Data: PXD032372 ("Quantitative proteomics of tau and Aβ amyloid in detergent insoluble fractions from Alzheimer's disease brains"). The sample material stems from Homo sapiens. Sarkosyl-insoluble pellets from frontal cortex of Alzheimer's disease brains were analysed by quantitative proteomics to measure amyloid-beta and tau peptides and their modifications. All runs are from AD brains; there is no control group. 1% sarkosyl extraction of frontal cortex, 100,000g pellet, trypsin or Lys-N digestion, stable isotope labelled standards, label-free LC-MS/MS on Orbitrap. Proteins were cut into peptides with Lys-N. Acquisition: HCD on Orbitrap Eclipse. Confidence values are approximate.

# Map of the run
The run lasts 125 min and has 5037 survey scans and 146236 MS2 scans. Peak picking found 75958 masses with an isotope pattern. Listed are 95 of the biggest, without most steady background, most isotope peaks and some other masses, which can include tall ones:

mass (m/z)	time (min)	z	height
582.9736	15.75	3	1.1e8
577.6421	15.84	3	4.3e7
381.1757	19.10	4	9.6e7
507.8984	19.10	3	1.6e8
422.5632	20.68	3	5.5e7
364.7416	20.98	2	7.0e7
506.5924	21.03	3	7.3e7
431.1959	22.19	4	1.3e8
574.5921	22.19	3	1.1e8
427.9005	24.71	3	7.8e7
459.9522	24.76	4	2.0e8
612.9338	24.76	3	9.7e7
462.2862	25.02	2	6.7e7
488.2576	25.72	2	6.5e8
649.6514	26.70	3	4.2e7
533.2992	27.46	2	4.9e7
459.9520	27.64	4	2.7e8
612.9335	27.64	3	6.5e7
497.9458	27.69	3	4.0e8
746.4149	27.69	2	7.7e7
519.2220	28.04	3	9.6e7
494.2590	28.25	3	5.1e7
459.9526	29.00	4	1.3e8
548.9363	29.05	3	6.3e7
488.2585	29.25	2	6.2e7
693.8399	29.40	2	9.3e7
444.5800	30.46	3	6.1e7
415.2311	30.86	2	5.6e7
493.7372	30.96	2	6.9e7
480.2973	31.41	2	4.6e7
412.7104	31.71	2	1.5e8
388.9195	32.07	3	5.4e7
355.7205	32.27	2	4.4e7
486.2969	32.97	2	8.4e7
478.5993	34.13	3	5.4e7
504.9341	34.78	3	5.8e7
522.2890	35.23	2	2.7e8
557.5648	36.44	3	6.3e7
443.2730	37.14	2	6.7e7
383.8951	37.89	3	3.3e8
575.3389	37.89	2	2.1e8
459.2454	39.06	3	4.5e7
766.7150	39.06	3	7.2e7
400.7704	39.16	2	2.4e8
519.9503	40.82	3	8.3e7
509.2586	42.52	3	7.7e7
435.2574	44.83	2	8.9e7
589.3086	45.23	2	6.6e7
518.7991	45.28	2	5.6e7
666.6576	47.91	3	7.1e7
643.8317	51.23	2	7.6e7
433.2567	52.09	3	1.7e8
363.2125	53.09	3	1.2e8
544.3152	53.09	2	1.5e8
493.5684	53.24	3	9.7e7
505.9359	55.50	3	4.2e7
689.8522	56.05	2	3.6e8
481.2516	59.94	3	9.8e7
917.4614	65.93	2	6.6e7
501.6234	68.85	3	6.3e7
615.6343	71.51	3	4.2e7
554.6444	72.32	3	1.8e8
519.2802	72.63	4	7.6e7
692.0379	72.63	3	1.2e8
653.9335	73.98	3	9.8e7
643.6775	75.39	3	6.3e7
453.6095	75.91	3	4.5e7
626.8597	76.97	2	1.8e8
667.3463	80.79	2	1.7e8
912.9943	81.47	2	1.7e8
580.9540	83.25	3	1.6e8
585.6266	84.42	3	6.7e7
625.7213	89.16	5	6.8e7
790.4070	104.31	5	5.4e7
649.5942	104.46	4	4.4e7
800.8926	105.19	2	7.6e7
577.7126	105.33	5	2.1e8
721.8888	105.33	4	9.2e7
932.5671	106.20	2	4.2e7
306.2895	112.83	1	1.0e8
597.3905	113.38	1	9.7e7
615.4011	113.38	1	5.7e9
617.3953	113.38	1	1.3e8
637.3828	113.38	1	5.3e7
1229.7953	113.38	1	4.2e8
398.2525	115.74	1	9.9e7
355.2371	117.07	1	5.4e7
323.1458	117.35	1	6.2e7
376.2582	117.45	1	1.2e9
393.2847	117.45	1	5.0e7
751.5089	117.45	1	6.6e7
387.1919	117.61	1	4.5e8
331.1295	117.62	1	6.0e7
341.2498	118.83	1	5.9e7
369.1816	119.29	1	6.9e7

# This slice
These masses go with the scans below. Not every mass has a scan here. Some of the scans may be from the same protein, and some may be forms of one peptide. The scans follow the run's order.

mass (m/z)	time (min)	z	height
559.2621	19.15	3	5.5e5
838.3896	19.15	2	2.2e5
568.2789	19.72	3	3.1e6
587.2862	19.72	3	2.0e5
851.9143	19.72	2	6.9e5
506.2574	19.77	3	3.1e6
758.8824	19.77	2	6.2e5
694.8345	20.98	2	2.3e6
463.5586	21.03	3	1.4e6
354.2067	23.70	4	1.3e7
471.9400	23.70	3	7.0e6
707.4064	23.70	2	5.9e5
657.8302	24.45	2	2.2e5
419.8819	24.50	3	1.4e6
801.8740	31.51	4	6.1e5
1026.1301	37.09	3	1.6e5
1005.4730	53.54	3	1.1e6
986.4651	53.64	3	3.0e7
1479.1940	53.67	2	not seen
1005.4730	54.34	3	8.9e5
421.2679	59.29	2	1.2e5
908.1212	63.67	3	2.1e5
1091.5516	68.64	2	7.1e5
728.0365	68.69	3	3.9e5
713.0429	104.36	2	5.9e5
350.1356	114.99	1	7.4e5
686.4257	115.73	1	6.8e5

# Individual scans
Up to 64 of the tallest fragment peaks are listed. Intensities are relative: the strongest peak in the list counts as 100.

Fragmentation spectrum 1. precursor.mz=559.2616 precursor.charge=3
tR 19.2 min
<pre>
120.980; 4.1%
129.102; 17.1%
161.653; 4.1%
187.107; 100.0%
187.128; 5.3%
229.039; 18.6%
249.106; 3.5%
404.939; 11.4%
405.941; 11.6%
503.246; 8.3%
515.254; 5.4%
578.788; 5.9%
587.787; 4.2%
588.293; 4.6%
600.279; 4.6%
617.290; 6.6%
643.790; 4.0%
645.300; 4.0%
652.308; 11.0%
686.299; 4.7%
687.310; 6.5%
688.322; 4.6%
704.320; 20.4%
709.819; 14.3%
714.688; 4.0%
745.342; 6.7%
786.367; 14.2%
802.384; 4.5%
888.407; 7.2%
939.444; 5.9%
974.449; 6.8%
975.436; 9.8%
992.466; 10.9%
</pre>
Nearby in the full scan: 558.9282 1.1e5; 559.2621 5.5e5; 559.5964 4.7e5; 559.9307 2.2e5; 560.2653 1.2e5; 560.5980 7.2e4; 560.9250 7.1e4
Sequence: KASTDNSPSSKAEDAPA
Est. probability: 0.99
Source protein: Neuromodulin (GAP43, P17677)
Labelled peaks:
y2: 187.107
b5: 503.246
b6: 617.290
b7: 704.320
b9: 888.407
b10: 975.436
b12++: 587.787
b13++: 652.308
b14++: 709.819
b15++: 745.342
b12-H2O++: 578.788
b13-NH3++: 643.790
b12++ M+1: 588.293

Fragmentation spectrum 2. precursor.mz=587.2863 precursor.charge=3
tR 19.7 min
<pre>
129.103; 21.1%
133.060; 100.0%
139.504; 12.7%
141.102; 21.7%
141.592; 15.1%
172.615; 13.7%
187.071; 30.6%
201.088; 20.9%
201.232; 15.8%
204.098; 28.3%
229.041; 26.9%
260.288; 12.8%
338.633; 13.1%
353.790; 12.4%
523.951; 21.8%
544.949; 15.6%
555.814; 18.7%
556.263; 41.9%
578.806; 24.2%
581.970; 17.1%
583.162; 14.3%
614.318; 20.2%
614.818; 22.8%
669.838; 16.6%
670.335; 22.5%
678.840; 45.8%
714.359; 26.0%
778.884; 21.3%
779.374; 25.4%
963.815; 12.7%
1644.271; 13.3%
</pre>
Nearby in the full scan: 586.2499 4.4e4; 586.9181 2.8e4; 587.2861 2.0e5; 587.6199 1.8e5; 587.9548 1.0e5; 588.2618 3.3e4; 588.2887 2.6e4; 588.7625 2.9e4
Sequence: KGEKKDD(cam)VQAAEAEAN
Est. probability: 0.05
Alternative assignments: KGEKKD(cam)DVQAAEAEAN (0.05); KGEKK(cam)DDVQAAEAEAN (0.05); KGEK(cam)KDDVQAAEAEAN (0.05); another sequence or form (0.80)
The fragments leave the site open.
Source protein: Neuromodulin (GAP43, P17677), if the peptide is right
Labelled peaks, taking the likeliest candidate:
y1: 133.060
y2: 204.098
b10++: 578.806
b11++: 614.318
b12++: 678.840
b13++: 714.359
b14++: 778.884
y2-NH3: 187.071
b12-H2O++: 669.838
b12-NH3++: 670.335
int(AE): 201.088
b11++ M+1: 614.818

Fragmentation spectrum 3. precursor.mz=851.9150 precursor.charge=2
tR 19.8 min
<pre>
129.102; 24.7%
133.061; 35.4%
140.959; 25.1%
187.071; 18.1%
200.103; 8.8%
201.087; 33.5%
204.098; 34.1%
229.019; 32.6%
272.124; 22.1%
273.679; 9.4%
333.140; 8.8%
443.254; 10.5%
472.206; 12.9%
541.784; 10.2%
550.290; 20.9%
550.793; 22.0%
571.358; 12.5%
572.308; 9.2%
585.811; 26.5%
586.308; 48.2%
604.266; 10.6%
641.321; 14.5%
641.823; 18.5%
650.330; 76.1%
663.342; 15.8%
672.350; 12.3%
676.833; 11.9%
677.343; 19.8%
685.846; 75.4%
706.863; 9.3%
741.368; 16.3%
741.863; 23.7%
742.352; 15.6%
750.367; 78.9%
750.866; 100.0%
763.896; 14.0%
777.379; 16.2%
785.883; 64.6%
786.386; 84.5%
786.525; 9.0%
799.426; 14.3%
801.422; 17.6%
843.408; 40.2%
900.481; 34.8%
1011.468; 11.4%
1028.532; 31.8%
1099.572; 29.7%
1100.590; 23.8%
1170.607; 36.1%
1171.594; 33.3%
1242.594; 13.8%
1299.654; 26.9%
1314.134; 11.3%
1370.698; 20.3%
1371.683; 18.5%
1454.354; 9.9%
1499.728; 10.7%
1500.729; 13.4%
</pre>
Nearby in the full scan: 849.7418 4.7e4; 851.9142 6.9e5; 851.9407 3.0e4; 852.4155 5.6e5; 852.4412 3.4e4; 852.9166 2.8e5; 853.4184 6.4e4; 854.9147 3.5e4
Sequence: KGEKKDDVQAAEAEAN
Est. probability: 0.99
Source protein: Neuromodulin (GAP43, P17677)
Labelled peaks:
y1: 133.061
y2: 204.098
y3: 333.140
y6: 604.266
b4: 443.254
b5: 571.358
b7: 801.422
b8: 900.481
b9: 1028.532
b10: 1099.572
b10++: 550.290
b11: 1170.607
b11++: 585.811
b12: 1299.654
b12++: 650.330
b13: 1370.698
b13++: 685.846
b14: 1499.728
b14++: 750.367
b15++: 785.883
y2-NH3: 187.071
b10-NH3++: 541.784
b12-H2O++: 641.321
b12-NH3++: 641.823
b13-H2O++: 676.833
b13-NH3++: 677.343
b14-H2O++: 741.368
b14-NH3++: 741.863
b15-NH3++: 777.379
precursor-NH3++: 843.408
int(QA): 200.103
int(AE): 201.087
int(AAE): 272.124
b10++ M+1: 550.793
b14++ M+1: 750.866
b15++ M+1: 786.386
b14 M+1: 1500.729

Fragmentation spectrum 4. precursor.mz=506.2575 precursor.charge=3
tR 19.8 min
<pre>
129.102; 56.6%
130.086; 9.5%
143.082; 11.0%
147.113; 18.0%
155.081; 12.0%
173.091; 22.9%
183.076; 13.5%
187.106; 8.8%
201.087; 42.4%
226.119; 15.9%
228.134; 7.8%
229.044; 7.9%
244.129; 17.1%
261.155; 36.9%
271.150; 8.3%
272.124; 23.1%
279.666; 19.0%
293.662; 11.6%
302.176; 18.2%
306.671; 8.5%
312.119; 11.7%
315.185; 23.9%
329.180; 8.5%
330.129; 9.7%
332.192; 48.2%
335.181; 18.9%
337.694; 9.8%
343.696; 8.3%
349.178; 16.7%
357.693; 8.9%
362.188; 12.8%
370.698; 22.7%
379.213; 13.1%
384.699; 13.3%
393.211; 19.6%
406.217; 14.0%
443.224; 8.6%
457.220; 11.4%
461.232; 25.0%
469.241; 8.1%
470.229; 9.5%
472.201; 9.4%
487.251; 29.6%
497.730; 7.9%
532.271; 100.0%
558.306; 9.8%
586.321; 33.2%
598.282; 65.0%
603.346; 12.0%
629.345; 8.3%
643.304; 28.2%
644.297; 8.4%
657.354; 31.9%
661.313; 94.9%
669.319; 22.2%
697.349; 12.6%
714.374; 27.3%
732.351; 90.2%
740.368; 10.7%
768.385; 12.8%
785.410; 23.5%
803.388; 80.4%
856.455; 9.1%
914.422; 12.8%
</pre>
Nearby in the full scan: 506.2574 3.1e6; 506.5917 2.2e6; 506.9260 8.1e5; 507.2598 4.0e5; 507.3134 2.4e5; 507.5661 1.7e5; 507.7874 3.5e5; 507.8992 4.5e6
Sequence: KKDDVQAAEAEANK
Est. probability: 0.99
Source protein: Neuromodulin (GAP43, P17677)
Labelled peaks:
y1: 147.113
y2: 261.155
y3: 332.192
y4: 461.232
y5: 532.271
y6: 661.313
y7: 732.351
y8: 803.388
b2++: 129.102
b4: 487.251
b4++: 244.129
b5: 586.321
b5++: 293.662
b6: 714.374
b6++: 357.693
b7: 785.410
b7++: 393.211
b8: 856.455
y1-NH3: 130.086
y4-H2O: 443.224
y6-H2O: 643.304
y9-NH3: 914.422
y9-H2O++: 457.220
b4-H2O: 469.241
b4-NH3: 470.229
b6-NH3: 697.349
b6-NH3++: 349.178
b7-NH3: 768.385
b7-NH3++: 384.699
int(AA): 143.082
int(AE-CO): 173.091
int(AE-H2O): 183.076
int(AE): 201.087
int(VQ): 228.134
int(AAE): 272.124
int(DDV): 330.129

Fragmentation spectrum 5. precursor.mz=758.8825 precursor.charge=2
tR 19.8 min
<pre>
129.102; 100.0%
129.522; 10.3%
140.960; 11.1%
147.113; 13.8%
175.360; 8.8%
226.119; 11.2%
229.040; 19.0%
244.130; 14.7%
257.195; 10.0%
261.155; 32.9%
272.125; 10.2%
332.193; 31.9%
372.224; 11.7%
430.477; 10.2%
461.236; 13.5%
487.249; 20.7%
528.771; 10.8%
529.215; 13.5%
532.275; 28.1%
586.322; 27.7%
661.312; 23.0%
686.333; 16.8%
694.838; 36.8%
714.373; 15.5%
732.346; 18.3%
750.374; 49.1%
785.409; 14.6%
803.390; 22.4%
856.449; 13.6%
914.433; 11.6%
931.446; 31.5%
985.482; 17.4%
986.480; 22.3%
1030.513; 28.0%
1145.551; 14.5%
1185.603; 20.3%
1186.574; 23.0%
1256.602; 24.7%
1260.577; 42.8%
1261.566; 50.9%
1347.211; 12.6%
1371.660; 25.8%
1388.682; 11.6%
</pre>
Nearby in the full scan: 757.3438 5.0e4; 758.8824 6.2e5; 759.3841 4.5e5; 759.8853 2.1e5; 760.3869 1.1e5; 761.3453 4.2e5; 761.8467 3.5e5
Same neutral mass as scan 4, at another charge and at about the same time. Recurring here: that scan's y1, y2, y3, y4, y5, y6, y7 and y8.
Sequence: KKDDVQAAEAEANK
Est. probability: 0.99
Source protein: Neuromodulin (GAP43, P17677)
Labelled peaks:
y1: 147.113
y2: 261.155
y3: 332.193
y4: 461.236
y5: 532.275
y6: 661.312
y7: 732.346
y8: 803.390
y9: 931.446
y10: 1030.513
y11: 1145.551
y12: 1260.577
y13: 1388.682
y13++: 694.838
b2: 257.195
b3: 372.224
b4: 487.249
b5: 586.322
b6: 714.373
b7: 785.409
b8: 856.449
b9: 985.482
b10++: 528.771
b12: 1256.602
y1-H2O: 129.102
y2-NH3: 244.130
y9-NH3: 914.433
y13-NH3: 1371.660
y13-NH3++: 686.333
precursor-NH3++: 750.374
int(AAE): 272.125

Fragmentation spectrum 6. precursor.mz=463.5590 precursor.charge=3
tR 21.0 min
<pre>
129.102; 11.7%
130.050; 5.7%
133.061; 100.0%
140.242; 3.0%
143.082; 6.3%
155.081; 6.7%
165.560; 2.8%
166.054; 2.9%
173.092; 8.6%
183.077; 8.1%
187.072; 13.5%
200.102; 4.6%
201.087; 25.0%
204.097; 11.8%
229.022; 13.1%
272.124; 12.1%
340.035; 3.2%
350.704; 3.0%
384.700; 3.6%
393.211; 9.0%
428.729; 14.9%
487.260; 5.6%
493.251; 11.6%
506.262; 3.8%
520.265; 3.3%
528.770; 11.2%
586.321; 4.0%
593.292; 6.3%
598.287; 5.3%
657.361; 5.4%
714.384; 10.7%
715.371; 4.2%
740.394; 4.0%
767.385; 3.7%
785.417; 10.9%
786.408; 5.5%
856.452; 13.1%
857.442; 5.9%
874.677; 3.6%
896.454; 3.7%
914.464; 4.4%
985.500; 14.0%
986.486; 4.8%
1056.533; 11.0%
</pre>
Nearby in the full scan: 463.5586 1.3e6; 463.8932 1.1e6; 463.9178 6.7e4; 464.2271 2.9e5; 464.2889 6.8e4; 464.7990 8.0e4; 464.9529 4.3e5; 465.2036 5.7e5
Relative to scan 5, the neutral mass is about 128.10 Da lighter. Shared peaks include scan 5's b5, b6, b7, b8, b9 and b10++. Moved by the same mass: scan 5's y2 to 133.061 (y1 here), y3 to 204.097 (y2 here).
Sequence: KKDDVQAAEAEAN
Est. probability: 0.99
Source protein: Neuromodulin (GAP43, P17677)
Labelled peaks:
y1: 133.061
y2: 204.097
b2++: 129.102
b5: 586.321
b6: 714.384
b7: 785.417
b7++: 393.211
b8: 856.452
b8++: 428.729
b9: 985.500
b9++: 493.251
b10: 1056.533
b10++: 528.770
b11++: 593.292
y2-NH3: 187.072
b7-NH3++: 384.700
int(AA): 143.082
int(AE-CO): 173.092
int(AE-H2O): 183.077
int(QA): 200.102
int(AE): 201.087
int(AAE): 272.124

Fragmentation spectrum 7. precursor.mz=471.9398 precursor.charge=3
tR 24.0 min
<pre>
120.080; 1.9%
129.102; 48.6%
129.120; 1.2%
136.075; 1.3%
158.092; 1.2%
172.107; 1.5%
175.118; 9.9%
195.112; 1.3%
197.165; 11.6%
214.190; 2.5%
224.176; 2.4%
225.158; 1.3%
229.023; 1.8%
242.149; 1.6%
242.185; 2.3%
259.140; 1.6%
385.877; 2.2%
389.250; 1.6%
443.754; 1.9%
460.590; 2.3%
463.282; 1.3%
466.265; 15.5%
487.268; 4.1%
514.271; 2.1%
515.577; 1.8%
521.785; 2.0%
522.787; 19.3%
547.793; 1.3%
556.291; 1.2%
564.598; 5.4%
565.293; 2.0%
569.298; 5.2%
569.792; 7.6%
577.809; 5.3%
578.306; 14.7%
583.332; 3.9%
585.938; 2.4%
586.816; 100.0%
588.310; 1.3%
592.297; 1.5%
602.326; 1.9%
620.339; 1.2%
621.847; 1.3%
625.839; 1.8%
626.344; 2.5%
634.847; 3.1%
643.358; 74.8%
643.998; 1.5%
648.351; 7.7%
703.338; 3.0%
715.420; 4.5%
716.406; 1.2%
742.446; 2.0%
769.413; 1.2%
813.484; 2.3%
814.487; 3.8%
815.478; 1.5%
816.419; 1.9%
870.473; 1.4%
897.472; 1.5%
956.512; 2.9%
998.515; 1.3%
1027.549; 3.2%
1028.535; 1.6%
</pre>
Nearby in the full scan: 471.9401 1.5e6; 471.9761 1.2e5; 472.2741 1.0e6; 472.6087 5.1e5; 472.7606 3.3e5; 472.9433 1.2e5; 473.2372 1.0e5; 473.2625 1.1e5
Sequence: KIQASFRGHITR
Est. probability: 0.99
Source protein: Neuromodulin (GAP43, P17677)
Labelled peaks:
y1: 175.118
y3: 389.250
y5: 583.332
y7++: 443.754
y8++: 487.268
y9++: 522.787
y10++: 586.816
y11++: 643.358
b2: 242.185
y1-NH3: 158.092
y2-NH3: 259.140
y8-NH3: 956.512
y9-NH3: 1027.549
y9-NH3++: 514.271
y10-H2O++: 577.809
y10-NH3++: 578.306
y11-NH3++: 634.847
b2-H2O: 224.176
b2-NH3: 225.158
a2: 214.190
precursor-NH3+++: 466.265
int(IQ): 242.149
imm F: 120.080

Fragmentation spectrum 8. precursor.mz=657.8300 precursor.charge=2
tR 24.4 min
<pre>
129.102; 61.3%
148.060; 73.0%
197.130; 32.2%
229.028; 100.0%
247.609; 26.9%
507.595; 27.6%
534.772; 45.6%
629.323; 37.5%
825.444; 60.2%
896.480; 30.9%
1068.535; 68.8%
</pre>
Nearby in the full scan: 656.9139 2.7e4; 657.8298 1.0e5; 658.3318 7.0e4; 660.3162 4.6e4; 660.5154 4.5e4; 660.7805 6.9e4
Sequence: KKD(cam)EAPVADGVE
Est. probability: 0.10
Alternative assignments: KK(cam)DEAPVADGVE (0.10); KKDE(cam)APVADGVE (0.10); another sequence or form (0.70)
The fragments leave the site open.
Source protein: Neuromodulin (GAP43, P17677), if the peptide is right
Labelled peaks, taking the likeliest candidate:
y1: 148.060
b5: 629.323
b7: 825.444
b8: 896.480
b10: 1068.535
b10++: 534.772
int(PV): 197.130

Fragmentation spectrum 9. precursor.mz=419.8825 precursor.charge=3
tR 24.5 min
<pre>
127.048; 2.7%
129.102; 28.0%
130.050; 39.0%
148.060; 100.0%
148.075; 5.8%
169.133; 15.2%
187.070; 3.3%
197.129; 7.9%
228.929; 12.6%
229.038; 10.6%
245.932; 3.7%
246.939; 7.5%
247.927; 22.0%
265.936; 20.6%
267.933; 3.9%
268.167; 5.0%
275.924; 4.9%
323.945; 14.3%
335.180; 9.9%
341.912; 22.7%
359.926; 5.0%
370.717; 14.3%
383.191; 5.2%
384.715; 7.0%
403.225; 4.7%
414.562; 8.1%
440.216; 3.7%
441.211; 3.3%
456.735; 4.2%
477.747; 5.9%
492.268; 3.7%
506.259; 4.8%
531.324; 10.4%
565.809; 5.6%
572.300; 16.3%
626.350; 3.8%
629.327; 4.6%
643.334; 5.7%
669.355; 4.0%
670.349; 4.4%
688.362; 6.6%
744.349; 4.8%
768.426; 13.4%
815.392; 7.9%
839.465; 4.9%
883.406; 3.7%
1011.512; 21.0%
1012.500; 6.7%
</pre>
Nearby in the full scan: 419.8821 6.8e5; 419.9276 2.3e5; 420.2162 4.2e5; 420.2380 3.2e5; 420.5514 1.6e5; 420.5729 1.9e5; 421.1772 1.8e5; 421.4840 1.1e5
Sequence: KKDEAPVADGVE
Est. probability: 0.99
Source protein: Neuromodulin (GAP43, P17677)
Labelled peaks:
y1: 148.060
b2++: 129.102
b5: 572.300
b6: 669.355
b6++: 335.180
b7: 768.426
b7++: 384.715
b8: 839.465
b9++: 477.747
b10: 1011.512
b10++: 506.259
y1-H2O: 130.050
int(PV-CO): 169.133
int(AD): 187.070
int(PV): 197.129
int(APV): 268.167
int(PVAD): 383.191
int(PVADG): 440.216

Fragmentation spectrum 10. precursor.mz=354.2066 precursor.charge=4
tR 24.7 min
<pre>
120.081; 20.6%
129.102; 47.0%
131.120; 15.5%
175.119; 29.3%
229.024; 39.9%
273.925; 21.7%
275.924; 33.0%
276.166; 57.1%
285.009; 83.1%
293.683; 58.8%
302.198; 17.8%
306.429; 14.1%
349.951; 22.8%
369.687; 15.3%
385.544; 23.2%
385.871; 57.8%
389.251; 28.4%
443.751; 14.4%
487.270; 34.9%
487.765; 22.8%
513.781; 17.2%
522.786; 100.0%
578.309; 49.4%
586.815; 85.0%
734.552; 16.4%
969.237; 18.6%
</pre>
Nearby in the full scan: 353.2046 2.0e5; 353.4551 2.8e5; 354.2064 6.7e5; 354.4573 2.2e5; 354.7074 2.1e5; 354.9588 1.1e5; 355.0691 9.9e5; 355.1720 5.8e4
The same neutral mass as scan 7, in a different charge state. Shared peaks include scan 7's y1, y3, y7++, y8++, y9++ and y10++.
Sequence: KIQASFRGHITR
Est. probability: 0.99
Source protein: Neuromodulin (GAP43, P17677)
Labelled peaks:
y1: 175.119
y2: 276.166
y3: 389.251
y7++: 443.751
y8++: 487.270
y9++: 522.786
y10++: 586.815
y9-H2O++: 513.781
y10-NH3++: 578.309
precursor-NH3++++: 349.951
imm F: 120.081

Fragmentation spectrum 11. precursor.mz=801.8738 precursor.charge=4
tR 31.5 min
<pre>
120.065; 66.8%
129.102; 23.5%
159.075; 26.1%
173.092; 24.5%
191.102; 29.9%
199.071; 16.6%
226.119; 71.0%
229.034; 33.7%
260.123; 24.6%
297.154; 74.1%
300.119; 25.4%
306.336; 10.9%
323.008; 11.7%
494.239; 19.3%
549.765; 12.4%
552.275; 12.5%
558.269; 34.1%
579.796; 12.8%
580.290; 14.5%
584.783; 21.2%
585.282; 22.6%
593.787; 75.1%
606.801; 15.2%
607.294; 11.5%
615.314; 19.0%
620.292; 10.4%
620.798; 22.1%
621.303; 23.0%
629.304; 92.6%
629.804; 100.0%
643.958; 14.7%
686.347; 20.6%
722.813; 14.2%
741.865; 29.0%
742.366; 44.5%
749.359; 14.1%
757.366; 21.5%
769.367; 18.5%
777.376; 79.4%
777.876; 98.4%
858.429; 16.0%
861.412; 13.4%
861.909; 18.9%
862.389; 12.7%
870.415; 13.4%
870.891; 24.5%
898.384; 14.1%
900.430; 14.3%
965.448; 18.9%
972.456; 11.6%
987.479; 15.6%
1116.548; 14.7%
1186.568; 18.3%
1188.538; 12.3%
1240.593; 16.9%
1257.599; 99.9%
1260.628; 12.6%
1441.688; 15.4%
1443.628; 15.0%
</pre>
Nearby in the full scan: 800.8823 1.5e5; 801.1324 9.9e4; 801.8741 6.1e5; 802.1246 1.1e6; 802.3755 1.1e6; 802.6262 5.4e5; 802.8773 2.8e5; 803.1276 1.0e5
Sequence: KKGEGDAATEQAAPQAPASSEEKAGSAETESAT
Est. probability: 0.90
Source protein: Neuromodulin (GAP43, P17677)
Labelled peaks:
y1: 120.065
y2: 191.102
b2++: 129.102
b6: 615.314
b7: 686.347
b9: 858.429
b10: 987.479
b10++: 494.239
b11++: 558.269
b12: 1186.568
b12++: 593.787
b13: 1257.599
b13++: 629.304
b15++: 741.865
b16++: 777.376
y2-H2O: 173.092
y3-H2O: 260.123
b12-H2O++: 584.783
b13-NH3: 1240.593
b13-NH3++: 620.798
int(AS): 159.075
int(PQ): 226.119
int(APQ): 297.154
int(PQAPAS): 552.275
b12-H2O++ M+1: 585.282
b13-NH3++ M+1: 621.303
b13++ M+1: 629.804
b15++ M+1: 742.366
b16++ M+1: 777.876

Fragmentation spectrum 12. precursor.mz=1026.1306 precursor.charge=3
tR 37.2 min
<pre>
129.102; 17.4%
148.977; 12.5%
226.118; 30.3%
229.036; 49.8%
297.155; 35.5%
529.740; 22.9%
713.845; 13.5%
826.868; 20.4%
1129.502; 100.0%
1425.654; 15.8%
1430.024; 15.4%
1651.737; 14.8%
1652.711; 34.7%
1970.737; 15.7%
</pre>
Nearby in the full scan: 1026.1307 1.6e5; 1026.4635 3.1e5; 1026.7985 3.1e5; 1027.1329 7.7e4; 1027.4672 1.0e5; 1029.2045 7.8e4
Sequence: KGEGDAATEQAAPQAPASSEEKAGSAETESAT
Est. probability: 0.60
Alternative assignments: another sequence or form (0.40)
Source protein: Neuromodulin (GAP43, P17677), if the peptide is right
Labelled peaks:
y17: 1651.737
b11++: 529.740
b12: 1129.502
b15: 1425.654
b3-H2O: 297.155
int(PQ): 226.118

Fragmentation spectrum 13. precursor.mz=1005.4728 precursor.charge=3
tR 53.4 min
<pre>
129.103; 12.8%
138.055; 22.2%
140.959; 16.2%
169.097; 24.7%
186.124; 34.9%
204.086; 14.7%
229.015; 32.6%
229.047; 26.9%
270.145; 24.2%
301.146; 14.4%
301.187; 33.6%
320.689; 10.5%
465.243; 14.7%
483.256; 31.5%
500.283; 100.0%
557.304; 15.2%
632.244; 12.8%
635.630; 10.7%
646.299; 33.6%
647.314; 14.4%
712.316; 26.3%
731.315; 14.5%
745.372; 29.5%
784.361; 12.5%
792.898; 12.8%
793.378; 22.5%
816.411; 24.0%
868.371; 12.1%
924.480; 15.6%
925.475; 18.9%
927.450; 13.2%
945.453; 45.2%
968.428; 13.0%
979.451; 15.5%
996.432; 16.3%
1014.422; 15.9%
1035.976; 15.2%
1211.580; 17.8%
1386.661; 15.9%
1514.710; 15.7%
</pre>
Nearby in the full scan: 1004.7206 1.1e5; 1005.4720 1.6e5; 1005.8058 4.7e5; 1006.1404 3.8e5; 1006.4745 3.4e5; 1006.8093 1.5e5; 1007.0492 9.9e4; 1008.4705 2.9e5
Sequence: KATAQPPTETGESSQAEENIEAVDETK(cam)P
Est. probability: 0.25
Alternative assignments: KATAQPPTETGESSQAEENIEAVD(cam)ETKP (0.05); KATAQPPTETGESSQAEENIEAVDE(cam)TKP (0.05); another sequence or form (0.65)
The fragments leave the site open.
Source protein: Neuromodulin (GAP43, P17677), if the peptide is right
Labelled peaks, taking the likeliest candidate:
y5: 646.299
y6: 745.372
y7: 816.411
y8: 945.453
b3: 301.187
b5: 500.283
b9: 924.480
b12: 1211.580
y8-H2O: 927.450
b5-NH3: 483.256
b16-NH3++: 784.361

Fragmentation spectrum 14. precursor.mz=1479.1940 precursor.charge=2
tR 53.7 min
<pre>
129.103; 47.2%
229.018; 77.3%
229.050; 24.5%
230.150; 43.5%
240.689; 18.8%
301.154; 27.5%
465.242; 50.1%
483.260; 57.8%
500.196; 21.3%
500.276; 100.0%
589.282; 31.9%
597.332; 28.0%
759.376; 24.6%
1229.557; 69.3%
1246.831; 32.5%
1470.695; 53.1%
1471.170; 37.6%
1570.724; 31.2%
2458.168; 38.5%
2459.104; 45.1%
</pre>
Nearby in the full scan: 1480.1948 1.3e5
Sequence: KATAQPPTETGESSQAEENIEAVDETKP
Est. probability: 0.60
Alternative assignments: another sequence or form (0.40)
Source protein: Neuromodulin (GAP43, P17677), if the peptide is right
Labelled peaks:
y5: 589.282
y7: 759.376
y23++: 1229.557
b5: 500.276
b6: 597.332
b5-NH3: 483.260
precursor-NH3++: 1470.695
int(TK): 230.150

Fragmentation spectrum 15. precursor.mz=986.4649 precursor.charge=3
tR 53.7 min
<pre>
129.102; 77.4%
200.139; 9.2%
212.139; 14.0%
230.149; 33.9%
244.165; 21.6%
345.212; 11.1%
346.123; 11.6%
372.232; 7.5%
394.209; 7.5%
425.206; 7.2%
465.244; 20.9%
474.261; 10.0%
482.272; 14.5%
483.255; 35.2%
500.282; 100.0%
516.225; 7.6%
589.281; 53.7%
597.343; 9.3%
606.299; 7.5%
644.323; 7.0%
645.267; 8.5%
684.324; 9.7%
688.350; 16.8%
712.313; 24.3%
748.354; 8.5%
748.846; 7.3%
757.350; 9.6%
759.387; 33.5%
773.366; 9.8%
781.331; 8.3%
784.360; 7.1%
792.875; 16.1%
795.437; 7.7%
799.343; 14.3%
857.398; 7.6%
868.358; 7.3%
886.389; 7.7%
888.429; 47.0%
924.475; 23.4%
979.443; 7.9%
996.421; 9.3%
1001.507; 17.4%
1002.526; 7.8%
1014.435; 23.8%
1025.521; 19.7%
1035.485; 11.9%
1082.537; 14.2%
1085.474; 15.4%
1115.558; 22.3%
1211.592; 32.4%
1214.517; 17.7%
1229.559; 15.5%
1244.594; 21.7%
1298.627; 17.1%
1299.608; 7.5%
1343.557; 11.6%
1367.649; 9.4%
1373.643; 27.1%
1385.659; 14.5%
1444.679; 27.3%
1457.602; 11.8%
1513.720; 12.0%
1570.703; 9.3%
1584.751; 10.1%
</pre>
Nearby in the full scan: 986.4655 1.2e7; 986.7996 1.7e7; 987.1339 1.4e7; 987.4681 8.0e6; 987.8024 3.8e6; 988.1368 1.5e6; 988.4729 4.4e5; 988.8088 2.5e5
Sequence: KATAQPPTETGESSQAEENIEAVDETKP
Est. probability: 0.99
Source protein: Neuromodulin (GAP43, P17677)
Labelled peaks:
y2: 244.165
y3: 345.212
y4: 474.261
y5: 589.281
y6: 688.350
y7: 759.387
y8: 888.429
y9: 1001.507
y10: 1115.558
y11: 1244.594
y12: 1373.643
y13: 1444.679
y23++: 1229.559
b2: 200.139
b5: 500.282
b6: 597.343
b8: 795.437
b9: 924.475
b10: 1025.521
b11: 1082.537
b12: 1211.592
b12++: 606.299
b13: 1298.627
b14: 1385.659
b15: 1513.720
b15++: 757.350
b16: 1584.751
b16++: 792.875
b17++: 857.398
b20++: 1035.485
b5-H2O: 482.272
b5-NH3: 483.255
b14-H2O: 1367.649
b14-H2O++: 684.324
b15-H2O++: 748.354
b15-NH3++: 748.846
b16-NH3++: 784.360
int(TK-H2O): 212.139
int(TK): 230.149
int(DET): 346.123
int(AQPP): 394.209
int(PPTE): 425.206

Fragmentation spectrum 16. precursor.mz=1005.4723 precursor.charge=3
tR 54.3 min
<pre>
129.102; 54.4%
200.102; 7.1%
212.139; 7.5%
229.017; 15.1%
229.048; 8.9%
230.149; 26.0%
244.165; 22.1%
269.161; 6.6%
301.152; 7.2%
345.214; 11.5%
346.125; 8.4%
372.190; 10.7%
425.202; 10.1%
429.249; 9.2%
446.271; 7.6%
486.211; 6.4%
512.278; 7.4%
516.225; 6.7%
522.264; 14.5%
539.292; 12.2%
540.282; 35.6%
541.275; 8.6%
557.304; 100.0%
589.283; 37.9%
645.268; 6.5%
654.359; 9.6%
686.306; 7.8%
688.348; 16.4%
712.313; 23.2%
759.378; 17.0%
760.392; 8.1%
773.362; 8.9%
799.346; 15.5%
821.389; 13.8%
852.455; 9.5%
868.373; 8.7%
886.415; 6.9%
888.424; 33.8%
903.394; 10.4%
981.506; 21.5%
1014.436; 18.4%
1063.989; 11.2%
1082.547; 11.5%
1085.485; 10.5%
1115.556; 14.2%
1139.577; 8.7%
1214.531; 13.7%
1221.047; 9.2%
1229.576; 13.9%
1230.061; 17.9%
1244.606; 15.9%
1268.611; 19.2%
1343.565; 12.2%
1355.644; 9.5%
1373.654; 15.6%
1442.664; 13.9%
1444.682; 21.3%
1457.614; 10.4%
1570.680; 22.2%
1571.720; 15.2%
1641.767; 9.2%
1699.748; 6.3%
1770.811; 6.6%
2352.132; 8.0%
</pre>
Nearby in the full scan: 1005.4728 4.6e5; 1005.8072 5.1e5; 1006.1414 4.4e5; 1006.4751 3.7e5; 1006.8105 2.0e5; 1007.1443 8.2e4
Sequence: no confident match

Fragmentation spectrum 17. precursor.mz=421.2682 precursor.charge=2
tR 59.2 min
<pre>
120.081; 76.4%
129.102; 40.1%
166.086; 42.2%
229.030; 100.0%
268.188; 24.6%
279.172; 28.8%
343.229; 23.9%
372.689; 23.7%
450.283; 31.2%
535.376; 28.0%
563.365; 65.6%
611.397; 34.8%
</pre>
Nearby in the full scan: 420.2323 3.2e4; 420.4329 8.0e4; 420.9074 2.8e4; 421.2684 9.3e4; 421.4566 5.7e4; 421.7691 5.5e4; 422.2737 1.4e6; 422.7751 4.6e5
Sequence: KAHLILF
Est. probability: 0.98
Source protein: Damage-control phosphatase ARMT1 (ARMT1, Q9H993)
Labelled peaks:
y1: 166.086
y2: 279.172
b4: 450.283
b5: 563.365
imm F: 120.081

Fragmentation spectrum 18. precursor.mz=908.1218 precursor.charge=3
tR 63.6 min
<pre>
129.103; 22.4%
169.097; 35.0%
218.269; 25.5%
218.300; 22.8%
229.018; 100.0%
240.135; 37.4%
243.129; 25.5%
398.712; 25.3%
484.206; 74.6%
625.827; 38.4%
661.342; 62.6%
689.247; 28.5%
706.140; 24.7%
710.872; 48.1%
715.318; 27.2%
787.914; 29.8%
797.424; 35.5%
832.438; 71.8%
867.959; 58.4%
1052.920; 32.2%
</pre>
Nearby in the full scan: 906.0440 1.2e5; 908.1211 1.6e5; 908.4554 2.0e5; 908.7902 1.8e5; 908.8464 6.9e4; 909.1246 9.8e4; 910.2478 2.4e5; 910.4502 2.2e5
Sequence: KEEPK(cam)QADVPAAVTAAAATTPAAEDAAA
Est. probability: 0.05
Alternative assignments: KEEPKQAD(cam)VPAAVTAAAATTPAAEDAAA (0.05); KEE(cam)PKQADVPAAVTAAAATTPAAEDAAA (0.05); (cam)-KEEPKQADVPAAVTAAAATTPAAEDAAA (0.05); another sequence or form (0.80)
The fragments leave the site open.
Source protein: Neuromodulin (GAP43, P17677), if the peptide is right
Labelled peaks, taking the likeliest candidate:
y8: 715.318
b6: 797.424
b11++: 625.827
b12++: 661.342
b13++: 710.872
b16++: 832.438
b17++: 867.959
b2-H2O: 240.135
b15-H2O++: 787.914
int(PA): 169.097
int(PAAED): 484.206

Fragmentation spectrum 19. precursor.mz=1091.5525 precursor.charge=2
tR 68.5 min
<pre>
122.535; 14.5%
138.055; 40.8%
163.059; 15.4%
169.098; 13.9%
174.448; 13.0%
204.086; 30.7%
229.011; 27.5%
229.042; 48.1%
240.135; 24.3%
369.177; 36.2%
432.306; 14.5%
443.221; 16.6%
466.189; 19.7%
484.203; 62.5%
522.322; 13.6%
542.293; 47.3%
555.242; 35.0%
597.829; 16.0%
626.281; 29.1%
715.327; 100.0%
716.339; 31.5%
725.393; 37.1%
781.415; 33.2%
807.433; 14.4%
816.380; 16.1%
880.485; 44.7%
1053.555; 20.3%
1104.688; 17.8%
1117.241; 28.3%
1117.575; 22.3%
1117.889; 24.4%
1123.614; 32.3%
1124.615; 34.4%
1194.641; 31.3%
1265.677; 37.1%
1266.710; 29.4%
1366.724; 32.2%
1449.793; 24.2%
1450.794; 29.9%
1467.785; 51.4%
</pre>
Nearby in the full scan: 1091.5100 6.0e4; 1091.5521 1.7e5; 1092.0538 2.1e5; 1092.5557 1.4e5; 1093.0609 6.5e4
Sequence: KQADVPAAVTAAAATTPAAEDAAA
Est. probability: 0.90
Source protein: Neuromodulin (GAP43, P17677)
Labelled peaks:
y8: 715.327
y9: 816.380
b4: 443.221
b5: 542.293
b8: 781.415
b9: 880.485
b12: 1123.614
b13: 1194.641
b13++: 597.829
b14: 1265.677
b15: 1366.724
b16: 1467.785
b2-NH3: 240.135
b16-H2O: 1449.793
b16-H2O++: 725.393
int(PA): 169.098
int(PAAE): 369.177
int(PAAED): 484.203
int(PAAEDA): 555.242
b12 M+1: 1124.615
b16-H2O M+1: 1450.794

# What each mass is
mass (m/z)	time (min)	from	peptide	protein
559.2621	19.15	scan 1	KASTDNSPSSKAEDAPA	GAP43
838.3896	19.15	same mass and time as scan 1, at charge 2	KASTDNSPSSKAEDAPA	GAP43
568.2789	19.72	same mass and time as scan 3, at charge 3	KGEKKDDVQAAEAEAN	GAP43
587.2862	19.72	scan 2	KGEKKDD(cam)VQAAEAEAN (only a guess)	GAP43, if the peptide is right
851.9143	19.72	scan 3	KGEKKDDVQAAEAEAN	GAP43
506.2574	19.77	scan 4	KKDDVQAAEAEANK	GAP43
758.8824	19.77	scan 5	KKDDVQAAEAEANK	GAP43
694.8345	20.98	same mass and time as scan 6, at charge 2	KKDDVQAAEAEAN	GAP43
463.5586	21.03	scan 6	KKDDVQAAEAEAN	GAP43
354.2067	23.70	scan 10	KIQASFRGHITR	GAP43
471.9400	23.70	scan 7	KIQASFRGHITR	GAP43
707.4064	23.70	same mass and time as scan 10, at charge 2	KIQASFRGHITR	GAP43
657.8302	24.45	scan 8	KKD(cam)EAPVADGVE (only a guess)	GAP43, if the peptide is right
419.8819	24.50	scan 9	KKDEAPVADGVE	GAP43
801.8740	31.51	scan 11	KKGEGDAATEQAAPQAPASSEEKAGSAETESAT	GAP43
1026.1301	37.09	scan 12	KGEGDAATEQAAPQAPASSEEKAGSAETESAT (uncertain)	GAP43, if the peptide is right
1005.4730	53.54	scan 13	KATAQPPTETGESSQAEENIEAVDETK(cam)P (only a guess)	GAP43, if the peptide is right
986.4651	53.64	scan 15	KATAQPPTETGESSQAEENIEAVDETKP	GAP43
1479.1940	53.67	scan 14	KATAQPPTETGESSQAEENIEAVDETKP (uncertain)	GAP43, if the peptide is right
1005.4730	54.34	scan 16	unassigned	-
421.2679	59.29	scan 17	KAHLILF	ARMT1
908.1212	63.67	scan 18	KEEPK(cam)QADVPAAVTAAAATTPAAEDAAA (only a guess)	GAP43, if the peptide is right
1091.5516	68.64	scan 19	KQADVPAAVTAAAATTPAAEDAAA	GAP43
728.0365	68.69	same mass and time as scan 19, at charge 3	KQADVPAAVTAAAATTPAAEDAAA	GAP43
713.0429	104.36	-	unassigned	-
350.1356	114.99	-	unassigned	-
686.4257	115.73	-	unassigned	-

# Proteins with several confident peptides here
- Scans 1, 3, 4, 5, 6, 7, 9, 10, 11, 15 and 19: 9 peptides of Neuromodulin (GAP43, P17677). These scans cover residues 37-48, 52-79, 112-161 and 166-217 of its 238 residues. Scans 2, 8, 12, 13, 14 and 18 may belong here too.